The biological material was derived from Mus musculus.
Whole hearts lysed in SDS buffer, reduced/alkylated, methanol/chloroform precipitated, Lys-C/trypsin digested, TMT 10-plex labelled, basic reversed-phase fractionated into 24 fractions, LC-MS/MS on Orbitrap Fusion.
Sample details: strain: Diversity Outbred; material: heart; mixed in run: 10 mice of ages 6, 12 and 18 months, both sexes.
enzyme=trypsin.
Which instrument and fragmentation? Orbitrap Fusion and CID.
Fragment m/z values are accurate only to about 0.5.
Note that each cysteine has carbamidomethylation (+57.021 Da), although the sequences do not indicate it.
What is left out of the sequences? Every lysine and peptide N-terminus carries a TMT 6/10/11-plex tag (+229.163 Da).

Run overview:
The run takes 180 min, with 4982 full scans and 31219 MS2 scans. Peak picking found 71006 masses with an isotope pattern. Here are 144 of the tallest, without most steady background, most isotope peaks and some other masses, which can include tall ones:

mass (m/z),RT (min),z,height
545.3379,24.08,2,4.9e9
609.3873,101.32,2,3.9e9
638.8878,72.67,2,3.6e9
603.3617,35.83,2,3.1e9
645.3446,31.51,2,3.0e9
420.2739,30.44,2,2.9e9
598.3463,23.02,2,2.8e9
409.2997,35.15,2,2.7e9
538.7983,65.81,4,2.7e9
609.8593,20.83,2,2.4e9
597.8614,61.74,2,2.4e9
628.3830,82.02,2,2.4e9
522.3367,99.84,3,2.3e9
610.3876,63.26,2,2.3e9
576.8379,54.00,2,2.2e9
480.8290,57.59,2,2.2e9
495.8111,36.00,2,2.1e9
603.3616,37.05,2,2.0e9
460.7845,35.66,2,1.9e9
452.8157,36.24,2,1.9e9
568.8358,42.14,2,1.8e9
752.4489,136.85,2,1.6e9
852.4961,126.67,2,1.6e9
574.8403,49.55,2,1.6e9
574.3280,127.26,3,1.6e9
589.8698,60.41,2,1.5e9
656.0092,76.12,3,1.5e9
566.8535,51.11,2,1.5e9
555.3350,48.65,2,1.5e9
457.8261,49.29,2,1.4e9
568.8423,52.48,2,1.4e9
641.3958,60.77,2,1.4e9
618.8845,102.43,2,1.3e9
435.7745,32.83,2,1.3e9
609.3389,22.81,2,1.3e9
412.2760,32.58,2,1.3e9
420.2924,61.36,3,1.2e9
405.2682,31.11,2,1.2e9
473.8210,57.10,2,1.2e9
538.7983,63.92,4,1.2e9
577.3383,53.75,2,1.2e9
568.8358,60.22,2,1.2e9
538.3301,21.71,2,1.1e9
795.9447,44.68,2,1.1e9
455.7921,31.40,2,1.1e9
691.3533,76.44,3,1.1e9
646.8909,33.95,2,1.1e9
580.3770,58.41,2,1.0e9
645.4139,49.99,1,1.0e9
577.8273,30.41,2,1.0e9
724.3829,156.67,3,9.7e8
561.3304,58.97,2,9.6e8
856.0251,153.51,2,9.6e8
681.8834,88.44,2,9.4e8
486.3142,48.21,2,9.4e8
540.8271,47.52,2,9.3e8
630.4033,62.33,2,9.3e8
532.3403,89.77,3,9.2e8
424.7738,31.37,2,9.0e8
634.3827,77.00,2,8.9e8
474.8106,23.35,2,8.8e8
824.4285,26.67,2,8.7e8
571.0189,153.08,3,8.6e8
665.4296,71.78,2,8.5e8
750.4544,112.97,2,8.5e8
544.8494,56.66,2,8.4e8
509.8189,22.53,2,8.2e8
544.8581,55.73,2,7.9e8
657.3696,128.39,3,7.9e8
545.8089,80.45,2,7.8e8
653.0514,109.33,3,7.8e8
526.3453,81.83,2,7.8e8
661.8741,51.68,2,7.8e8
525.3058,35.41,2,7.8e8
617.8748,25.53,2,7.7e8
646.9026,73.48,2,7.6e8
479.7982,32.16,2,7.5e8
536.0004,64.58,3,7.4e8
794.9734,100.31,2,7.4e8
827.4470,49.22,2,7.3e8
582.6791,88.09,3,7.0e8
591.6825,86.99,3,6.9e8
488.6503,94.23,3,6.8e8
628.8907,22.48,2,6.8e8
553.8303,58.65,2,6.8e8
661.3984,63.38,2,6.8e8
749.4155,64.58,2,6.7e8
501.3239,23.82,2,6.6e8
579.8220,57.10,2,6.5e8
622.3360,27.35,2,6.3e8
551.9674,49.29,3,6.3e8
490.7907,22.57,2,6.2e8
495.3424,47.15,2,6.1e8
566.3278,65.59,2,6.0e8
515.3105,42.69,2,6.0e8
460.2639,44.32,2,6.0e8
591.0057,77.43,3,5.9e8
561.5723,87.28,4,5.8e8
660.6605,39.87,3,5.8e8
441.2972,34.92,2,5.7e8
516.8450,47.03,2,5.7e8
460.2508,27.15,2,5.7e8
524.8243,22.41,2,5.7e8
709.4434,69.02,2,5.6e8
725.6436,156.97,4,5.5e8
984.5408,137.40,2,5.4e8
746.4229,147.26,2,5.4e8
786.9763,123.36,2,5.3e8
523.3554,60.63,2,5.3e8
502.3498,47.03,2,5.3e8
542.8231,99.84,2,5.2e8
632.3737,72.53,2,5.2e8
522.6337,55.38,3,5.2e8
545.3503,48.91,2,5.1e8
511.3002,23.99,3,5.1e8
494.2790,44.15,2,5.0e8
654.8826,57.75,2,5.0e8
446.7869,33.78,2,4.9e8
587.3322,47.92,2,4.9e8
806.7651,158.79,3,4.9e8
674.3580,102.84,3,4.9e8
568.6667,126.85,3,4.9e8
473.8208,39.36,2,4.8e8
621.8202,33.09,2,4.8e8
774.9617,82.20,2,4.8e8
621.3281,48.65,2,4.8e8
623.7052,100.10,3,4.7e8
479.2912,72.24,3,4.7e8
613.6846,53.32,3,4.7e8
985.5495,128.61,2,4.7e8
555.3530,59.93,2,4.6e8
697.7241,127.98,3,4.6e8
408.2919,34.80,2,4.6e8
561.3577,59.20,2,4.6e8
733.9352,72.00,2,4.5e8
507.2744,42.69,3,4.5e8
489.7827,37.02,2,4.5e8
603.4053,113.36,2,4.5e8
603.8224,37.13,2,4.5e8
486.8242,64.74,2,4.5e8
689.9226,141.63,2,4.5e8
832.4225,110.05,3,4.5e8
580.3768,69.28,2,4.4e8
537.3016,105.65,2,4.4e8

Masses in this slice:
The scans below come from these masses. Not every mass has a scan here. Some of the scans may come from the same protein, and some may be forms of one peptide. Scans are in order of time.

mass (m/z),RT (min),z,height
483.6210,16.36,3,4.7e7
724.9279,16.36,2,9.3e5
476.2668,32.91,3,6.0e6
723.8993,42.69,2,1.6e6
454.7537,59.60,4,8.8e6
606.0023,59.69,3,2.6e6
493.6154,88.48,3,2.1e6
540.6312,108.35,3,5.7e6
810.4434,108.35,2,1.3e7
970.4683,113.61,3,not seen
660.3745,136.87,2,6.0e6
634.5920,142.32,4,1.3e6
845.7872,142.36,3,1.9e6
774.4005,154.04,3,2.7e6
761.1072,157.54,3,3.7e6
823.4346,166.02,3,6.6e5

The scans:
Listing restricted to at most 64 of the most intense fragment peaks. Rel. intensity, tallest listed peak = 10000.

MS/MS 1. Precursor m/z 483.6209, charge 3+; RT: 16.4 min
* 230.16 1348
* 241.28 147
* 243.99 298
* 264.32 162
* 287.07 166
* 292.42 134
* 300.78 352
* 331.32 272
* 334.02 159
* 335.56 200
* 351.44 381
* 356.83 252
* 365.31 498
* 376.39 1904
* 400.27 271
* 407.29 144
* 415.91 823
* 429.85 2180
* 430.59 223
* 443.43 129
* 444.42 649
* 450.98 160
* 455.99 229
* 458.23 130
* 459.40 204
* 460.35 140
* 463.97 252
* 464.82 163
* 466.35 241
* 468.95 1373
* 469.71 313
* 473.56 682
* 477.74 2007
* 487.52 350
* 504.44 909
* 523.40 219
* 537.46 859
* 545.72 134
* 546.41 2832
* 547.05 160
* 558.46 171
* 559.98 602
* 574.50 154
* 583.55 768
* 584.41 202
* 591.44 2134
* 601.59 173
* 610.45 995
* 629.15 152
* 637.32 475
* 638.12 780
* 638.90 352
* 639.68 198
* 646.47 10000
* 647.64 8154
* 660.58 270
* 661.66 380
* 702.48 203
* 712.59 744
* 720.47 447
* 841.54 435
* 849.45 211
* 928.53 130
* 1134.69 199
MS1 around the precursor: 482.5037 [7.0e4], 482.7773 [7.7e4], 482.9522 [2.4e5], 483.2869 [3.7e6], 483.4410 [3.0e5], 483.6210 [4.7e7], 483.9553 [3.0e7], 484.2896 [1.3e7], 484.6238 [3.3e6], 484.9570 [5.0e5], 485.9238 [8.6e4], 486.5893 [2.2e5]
Top hit: TLREESQK, 99%
Peak assignments: y1 376.39, y2 504.44, y3 591.44, y4 720.47, y5 849.45, y7(2+) 559.98, b1 331.32, b2 444.42, b3(2+) 300.78, b4(2+) 365.31, b5(2+) 429.85, b6(2+) 473.56, b7(2+) 537.46, y4-H2O 702.48, b3-NH3 583.55, b5-NH3 841.54, precursor-H2O(3+) 477.74, b3-NH3 M+1 584.41

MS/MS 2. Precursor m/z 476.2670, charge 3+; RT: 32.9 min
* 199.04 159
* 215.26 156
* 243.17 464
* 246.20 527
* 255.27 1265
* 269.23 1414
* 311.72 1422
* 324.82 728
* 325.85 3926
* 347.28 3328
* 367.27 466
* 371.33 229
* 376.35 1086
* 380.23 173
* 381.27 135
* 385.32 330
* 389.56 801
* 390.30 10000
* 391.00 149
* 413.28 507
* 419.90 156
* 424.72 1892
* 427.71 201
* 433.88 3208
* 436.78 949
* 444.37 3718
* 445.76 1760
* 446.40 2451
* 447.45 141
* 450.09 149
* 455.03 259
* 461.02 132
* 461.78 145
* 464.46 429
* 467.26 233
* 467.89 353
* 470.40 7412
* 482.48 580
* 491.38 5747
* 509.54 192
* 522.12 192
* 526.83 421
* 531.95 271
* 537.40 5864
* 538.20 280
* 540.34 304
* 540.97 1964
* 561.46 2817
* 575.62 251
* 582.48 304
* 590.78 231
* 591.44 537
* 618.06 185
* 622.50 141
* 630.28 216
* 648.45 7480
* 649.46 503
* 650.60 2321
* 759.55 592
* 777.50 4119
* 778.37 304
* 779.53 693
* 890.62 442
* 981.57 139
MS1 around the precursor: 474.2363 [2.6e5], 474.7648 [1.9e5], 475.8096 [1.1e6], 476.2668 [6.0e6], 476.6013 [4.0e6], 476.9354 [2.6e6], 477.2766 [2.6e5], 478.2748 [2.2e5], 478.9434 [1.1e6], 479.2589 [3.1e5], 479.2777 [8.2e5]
Top hit: HGLLESDVTAR, 99%
Peak assignments: y2 246.20, y3 347.28, y4 446.40, y5 561.46, y6 648.45, y6(2+) 324.82, y7 777.50, y7(2+) 389.56, y8 890.62, y8(2+) 445.76, b1 367.27, b3 537.40, b3(2+) 269.23, b4 650.60, b4(2+) 325.85, b5 779.53, b5(2+) 390.30, b6(2+) 433.88, b7(2+) 491.38, b8(2+) 540.97, b9(2+) 591.44, y8-H2O(2+) 436.78, b6-H2O(2+) 424.72, b7-H2O(2+) 482.48, b8-H2O(2+) 531.95, b9-H2O(2+) 582.48, precursor-H2O(3+) 470.40, y4 M+1 447.45, y6 M+1 649.46, y7 M+1 778.37

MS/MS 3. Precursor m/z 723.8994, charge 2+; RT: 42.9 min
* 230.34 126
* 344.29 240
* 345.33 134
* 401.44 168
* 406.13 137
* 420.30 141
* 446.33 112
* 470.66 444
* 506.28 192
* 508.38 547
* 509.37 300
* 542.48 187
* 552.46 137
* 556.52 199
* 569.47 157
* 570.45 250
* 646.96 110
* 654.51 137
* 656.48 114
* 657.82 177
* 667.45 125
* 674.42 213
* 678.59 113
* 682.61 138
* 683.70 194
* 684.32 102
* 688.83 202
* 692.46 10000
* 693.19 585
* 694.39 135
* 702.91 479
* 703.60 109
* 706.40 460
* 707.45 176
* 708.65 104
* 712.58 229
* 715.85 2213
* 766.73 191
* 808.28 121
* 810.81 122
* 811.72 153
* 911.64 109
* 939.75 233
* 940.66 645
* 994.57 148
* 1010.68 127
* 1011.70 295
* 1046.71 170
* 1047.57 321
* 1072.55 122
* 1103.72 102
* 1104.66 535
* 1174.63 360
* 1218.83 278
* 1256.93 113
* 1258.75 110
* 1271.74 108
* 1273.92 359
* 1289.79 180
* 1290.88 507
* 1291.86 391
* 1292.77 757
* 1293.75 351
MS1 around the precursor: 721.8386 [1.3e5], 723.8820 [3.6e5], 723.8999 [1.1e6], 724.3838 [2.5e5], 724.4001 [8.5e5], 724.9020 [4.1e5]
Top hit: NGPALQEAYVR, 90%
Peak assignments: y4 508.38, b1 344.29, b7 939.75, precursor-NH3(2+) 715.85

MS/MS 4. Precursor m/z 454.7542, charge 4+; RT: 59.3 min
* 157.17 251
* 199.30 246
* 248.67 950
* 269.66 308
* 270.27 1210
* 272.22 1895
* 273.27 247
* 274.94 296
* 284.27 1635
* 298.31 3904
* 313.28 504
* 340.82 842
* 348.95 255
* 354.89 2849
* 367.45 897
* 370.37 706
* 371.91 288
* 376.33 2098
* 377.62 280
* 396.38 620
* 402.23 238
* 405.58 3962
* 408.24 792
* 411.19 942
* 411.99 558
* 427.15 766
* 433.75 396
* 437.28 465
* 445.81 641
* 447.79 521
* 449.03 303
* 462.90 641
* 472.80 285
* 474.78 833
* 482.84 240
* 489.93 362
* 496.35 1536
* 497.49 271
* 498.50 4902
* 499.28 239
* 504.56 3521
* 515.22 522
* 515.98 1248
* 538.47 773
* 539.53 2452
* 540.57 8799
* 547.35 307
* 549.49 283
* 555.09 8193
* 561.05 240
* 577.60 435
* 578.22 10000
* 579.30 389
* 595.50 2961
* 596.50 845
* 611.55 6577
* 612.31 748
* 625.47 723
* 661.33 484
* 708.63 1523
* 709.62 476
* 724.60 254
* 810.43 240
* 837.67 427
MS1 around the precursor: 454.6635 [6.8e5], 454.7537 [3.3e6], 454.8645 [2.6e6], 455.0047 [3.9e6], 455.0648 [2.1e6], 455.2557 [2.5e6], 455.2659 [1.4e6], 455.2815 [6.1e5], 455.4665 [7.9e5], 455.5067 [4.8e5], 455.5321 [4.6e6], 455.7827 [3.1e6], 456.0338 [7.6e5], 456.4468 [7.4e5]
Top hit: HEVILADIASHEPR, 99%
Peak assignments: y2 272.22, y4 538.47, y5 625.47, y7(2+) 405.58, y8(2+) 462.90, y9(2+) 498.50, y10(2+) 555.09, y11(2+) 611.55, b1 367.45, b2 496.35, b2(2+) 248.67, b3 595.50, b3(2+) 298.31, b4(2+) 354.89, b7(2+) 504.56, b8(2+) 561.05, b12(3+) 515.98, b4 or b11(2+) 708.63, b2 M+1 497.49

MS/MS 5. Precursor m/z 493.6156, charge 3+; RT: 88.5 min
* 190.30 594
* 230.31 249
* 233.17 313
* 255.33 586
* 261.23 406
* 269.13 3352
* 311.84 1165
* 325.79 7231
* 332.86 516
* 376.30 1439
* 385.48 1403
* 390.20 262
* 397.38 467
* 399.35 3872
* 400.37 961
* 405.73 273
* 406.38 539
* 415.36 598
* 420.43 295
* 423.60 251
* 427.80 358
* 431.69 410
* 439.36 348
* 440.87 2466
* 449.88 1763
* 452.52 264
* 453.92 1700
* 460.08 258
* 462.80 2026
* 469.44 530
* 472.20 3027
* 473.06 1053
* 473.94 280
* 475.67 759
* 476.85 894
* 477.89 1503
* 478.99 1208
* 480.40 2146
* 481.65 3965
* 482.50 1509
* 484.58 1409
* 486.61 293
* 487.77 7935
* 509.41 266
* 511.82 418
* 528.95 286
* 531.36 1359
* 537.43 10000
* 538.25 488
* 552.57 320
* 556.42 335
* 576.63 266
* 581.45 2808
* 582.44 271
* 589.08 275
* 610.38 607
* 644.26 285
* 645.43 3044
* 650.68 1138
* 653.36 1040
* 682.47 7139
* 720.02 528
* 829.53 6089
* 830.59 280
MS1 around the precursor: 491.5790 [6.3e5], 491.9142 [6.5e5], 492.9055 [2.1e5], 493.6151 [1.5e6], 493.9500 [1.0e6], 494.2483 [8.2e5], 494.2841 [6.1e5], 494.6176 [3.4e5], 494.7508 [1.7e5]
Top hit: LGHIFTTGFTR, 99%
Peak assignments: y4 480.40, y5 581.45, y6 682.47, y7 829.53, y7(2+) 415.36, y8(2+) 472.20, b3 537.43, b3(2+) 269.13, b4(2+) 325.79, b5(2+) 399.35, b6(2+) 449.88, b8(2+) 528.95, b10(2+) 653.36, y9-H2O(2+) 531.36, b6-H2O(2+) 440.87, a3 509.41, precursor-H2O(3+) 487.77, b3 M+1 538.25, y5 M+1 582.44, y7 M+1 830.59

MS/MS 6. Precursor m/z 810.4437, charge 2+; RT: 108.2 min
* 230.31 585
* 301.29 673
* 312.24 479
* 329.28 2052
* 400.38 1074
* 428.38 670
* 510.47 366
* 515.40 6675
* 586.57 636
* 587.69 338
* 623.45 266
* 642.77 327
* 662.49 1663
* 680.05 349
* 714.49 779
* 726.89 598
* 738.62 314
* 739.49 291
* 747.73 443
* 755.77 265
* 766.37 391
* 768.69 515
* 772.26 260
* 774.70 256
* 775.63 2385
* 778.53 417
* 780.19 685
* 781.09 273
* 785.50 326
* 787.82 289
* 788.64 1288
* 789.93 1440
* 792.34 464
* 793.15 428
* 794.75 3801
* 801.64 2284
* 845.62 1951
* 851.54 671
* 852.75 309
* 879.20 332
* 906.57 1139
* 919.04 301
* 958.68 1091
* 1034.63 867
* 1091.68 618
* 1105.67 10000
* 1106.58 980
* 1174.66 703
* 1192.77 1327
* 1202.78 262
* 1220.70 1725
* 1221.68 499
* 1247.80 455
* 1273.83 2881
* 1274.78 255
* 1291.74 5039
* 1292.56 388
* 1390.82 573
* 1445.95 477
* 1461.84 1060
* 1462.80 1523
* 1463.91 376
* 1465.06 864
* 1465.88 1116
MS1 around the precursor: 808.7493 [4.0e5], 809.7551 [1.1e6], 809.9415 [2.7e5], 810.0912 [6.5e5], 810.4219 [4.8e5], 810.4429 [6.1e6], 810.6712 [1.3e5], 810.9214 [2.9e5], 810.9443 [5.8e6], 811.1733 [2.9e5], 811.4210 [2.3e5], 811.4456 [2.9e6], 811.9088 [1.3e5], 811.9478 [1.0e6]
Top hit: VADFIMQGTVPGR, 99%
Peak assignments: y4 428.38, y7 714.49, y8 845.62, y9 958.68, y10 1105.67, y11 1220.70, y12 1291.74, b2 400.38, b3 515.40, b4 662.49, b5 775.63, b6 906.57, b7 1034.63, b8 1091.68, b9 1192.77, b12 1445.95, y3-NH3 312.24, y11-H2O 1202.78, b9-H2O 1174.66, b10-H2O 1273.83, a1 301.29, y3 or b1 329.28, precursor-H2O(2+) 801.64, y10 M+1 1106.58, y11 M+1 1221.68, y12 M+1 1292.56

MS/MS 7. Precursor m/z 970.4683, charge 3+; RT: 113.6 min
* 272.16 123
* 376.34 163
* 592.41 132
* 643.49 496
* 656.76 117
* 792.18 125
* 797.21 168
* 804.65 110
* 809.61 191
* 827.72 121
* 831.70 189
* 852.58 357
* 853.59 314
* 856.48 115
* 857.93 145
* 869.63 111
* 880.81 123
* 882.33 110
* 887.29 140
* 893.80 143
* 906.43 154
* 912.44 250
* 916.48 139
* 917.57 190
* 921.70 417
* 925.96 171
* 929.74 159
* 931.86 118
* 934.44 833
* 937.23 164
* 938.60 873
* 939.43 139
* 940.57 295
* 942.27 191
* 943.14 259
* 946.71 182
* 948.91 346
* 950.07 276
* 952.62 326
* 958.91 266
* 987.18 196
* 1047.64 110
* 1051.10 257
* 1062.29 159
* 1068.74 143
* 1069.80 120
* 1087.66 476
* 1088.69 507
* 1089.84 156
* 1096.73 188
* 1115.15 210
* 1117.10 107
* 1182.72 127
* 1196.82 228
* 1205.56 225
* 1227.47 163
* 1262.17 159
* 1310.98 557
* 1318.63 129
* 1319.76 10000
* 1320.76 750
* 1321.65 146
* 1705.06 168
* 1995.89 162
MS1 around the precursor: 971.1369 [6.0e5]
Top hit: QALTPEQVSFCTIHMQQYMDPR, 99%
Peak assignments: y9 1205.56, b4 643.49, b14(2+) 921.70, b16(2+) 1051.10, b17(2+) 1115.15, b18(2+) 1196.82, b20(2+) 1319.76, b6-NH3 852.58, b14-H2O(2+) 912.44

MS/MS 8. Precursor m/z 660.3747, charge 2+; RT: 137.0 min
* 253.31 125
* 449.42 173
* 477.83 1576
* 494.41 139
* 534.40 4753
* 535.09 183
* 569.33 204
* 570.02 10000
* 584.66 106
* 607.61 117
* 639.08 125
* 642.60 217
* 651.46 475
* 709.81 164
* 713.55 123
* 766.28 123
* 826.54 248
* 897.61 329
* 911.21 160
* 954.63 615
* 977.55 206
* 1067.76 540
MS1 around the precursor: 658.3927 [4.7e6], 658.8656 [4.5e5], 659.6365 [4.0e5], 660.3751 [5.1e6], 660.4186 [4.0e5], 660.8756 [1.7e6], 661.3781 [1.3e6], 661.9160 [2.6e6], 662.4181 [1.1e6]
Top hit: LPDSALAGLAY, 90%
Peak assignments: y2 253.31, y10 977.55, b4 642.60, b5 713.55, b6 826.54, b7 897.61, b8 954.63, b8(2+) 477.83, b9 1067.76, precursor-H2O(2+) 651.46

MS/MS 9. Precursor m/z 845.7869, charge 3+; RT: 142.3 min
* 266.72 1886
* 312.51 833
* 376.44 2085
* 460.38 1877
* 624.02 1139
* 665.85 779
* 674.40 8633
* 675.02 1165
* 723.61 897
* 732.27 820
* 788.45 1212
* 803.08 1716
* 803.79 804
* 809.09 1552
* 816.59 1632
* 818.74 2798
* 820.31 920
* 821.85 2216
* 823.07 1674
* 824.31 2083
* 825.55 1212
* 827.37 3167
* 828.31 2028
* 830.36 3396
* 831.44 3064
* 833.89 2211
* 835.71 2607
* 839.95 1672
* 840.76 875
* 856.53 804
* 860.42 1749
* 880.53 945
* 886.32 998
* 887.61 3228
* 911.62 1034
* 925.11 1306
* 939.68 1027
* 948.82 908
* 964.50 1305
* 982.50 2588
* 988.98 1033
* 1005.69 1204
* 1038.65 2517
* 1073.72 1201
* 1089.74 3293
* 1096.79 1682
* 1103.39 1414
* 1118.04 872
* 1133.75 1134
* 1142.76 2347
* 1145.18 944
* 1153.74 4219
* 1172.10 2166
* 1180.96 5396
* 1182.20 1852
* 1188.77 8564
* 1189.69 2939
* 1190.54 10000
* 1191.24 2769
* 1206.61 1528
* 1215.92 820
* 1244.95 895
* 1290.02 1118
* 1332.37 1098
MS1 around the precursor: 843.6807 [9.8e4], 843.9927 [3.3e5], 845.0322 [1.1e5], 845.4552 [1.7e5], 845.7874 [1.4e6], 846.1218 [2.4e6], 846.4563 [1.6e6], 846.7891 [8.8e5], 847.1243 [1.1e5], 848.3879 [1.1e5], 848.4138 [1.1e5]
Top hit: TELNEAWDTLQGLTSDRK, 99%
Peak assignments: y1 376.44, y5 835.71, y6 948.82, y7 1005.69, y8 1133.75, y9(2+) 624.02, y10(2+) 674.40, y11(2+) 732.27, y14(2+) 925.11, y16(2+) 1038.65, y17(2+) 1103.39, b2 460.38, b5 816.59, b6 887.61, b7 1073.72, b8 1188.77, precursor-H2O(3+) 839.95, b8 M+1 1189.69

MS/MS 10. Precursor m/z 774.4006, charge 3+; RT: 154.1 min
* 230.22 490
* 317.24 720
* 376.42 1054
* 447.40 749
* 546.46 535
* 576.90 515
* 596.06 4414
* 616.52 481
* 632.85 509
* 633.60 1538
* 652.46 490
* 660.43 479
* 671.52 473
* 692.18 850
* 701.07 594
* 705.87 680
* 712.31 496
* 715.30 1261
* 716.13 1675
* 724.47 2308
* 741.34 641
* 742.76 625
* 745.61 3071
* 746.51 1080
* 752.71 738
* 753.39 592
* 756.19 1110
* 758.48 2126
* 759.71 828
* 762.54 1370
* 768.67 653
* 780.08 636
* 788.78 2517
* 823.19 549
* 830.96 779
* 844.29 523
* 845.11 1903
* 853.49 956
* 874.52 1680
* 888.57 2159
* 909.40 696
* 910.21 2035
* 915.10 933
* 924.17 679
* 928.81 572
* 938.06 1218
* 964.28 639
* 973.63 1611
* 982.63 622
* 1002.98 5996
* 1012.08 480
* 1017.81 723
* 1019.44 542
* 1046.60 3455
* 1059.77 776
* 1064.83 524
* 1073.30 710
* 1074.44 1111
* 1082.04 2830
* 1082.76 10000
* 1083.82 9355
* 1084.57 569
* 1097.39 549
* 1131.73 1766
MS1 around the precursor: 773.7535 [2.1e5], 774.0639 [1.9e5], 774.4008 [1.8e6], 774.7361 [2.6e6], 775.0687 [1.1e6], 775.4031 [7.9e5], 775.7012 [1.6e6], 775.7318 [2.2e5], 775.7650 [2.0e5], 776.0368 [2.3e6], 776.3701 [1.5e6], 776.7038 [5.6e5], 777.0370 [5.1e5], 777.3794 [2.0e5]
Top hit: unidentified

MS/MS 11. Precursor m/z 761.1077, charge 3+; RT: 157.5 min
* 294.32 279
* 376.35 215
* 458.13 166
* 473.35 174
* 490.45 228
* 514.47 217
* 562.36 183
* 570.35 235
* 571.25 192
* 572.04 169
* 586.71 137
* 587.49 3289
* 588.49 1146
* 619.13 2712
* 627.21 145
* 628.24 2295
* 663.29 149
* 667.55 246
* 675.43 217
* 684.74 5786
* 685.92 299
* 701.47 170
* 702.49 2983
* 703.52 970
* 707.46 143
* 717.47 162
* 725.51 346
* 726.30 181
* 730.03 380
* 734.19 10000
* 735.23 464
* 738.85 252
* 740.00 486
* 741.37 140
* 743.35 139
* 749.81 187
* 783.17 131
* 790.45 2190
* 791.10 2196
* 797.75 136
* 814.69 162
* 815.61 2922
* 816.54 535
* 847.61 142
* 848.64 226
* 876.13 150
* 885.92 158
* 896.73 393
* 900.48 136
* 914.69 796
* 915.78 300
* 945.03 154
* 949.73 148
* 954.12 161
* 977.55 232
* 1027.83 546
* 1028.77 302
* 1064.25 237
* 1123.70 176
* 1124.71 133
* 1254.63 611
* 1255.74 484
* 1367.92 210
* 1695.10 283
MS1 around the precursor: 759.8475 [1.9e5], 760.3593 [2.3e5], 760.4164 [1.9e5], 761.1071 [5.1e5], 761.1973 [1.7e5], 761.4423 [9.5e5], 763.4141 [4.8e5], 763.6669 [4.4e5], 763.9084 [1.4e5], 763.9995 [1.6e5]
Top hit: GLGPIEEDTILVIDPNK, 99%
Peak assignments: y1 376.35, y2 490.45, y3 587.49, y3(2+) 294.32, y4 702.49, y5 815.61, y6 914.69, y7 1027.83, y7(2+) 514.47, b5 667.55, b10(2+) 628.24, b11 1367.92, b11(2+) 684.74, b12(2+) 734.19, b13(2+) 790.45, b14 1695.10, b10-H2O(2+) 619.13, b11-H2O(2+) 675.43, y3 M+1 588.49, y4 M+1 703.52, y5 M+1 816.54, y6 M+1 915.78, y7 M+1 1028.77

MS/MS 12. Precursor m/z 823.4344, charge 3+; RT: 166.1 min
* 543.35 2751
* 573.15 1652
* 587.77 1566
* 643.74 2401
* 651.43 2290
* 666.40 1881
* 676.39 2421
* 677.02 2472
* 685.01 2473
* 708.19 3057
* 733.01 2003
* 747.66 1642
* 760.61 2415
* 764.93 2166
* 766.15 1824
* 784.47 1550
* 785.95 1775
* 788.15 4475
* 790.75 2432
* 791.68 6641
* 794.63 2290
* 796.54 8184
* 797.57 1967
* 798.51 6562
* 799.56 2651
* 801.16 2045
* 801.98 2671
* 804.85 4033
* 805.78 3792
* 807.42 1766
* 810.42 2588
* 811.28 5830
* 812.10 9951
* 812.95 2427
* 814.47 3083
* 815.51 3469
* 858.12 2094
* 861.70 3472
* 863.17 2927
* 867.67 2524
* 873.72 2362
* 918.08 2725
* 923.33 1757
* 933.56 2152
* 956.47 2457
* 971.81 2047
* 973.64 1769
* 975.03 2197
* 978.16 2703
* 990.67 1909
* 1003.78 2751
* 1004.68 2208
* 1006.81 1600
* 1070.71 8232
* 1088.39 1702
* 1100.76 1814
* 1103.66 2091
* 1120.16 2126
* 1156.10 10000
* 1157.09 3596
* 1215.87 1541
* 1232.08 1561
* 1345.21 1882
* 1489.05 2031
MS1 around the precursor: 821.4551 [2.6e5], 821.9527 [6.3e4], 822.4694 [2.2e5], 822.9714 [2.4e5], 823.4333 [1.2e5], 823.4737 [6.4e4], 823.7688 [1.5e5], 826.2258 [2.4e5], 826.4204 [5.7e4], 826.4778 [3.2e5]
Top hit: no reliable match

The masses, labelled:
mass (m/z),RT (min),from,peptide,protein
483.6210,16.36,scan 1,TLREESQK,Mylk3
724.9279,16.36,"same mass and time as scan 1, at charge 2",TLREESQK,Mylk3
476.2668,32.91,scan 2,HGLLESDVTAR,Spta1
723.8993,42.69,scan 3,NGPALQEAYVR,Dbnl
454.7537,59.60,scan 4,HEVILADIASHEPR,Spta1
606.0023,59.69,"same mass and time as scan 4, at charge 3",HEVILADIASHEPR,Spta1
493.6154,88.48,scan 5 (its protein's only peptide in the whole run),LGHIFTTGFTR,Coro6 (or a close relative) (rests on one peptide)
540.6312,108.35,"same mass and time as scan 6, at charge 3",VADFIMQGTVPGR,Mylk3
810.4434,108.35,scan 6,VADFIMQGTVPGR,Mylk3
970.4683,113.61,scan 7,QALTPEQVSFCTIHMQQYMDPR,Spta1
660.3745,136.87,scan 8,LPDSALAGLAY,Hhatl
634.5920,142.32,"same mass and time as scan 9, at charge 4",TELNEAWDTLQGLTSDRK,Spta1
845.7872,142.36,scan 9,TELNEAWDTLQGLTSDRK,Spta1
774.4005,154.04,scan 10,unknown,-
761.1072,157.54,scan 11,GLGPIEEDTILVIDPNK,Pam
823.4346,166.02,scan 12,unknown,-

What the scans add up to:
- Scans 1 and 6: 2 peptides of LOC633594 protein (Mylk3, B2RQL6). These scans cover residues 140-152 and 190-197 of its 787 residues.
- Scans 2, 4, 7 and 9: 4 peptides of Spectrin alpha chain, erythrocytic 1 (Spta1, P08032). These scans cover residues 727-737, 833-846, 1263-1280 and 2374-2395 of its 2415 residues.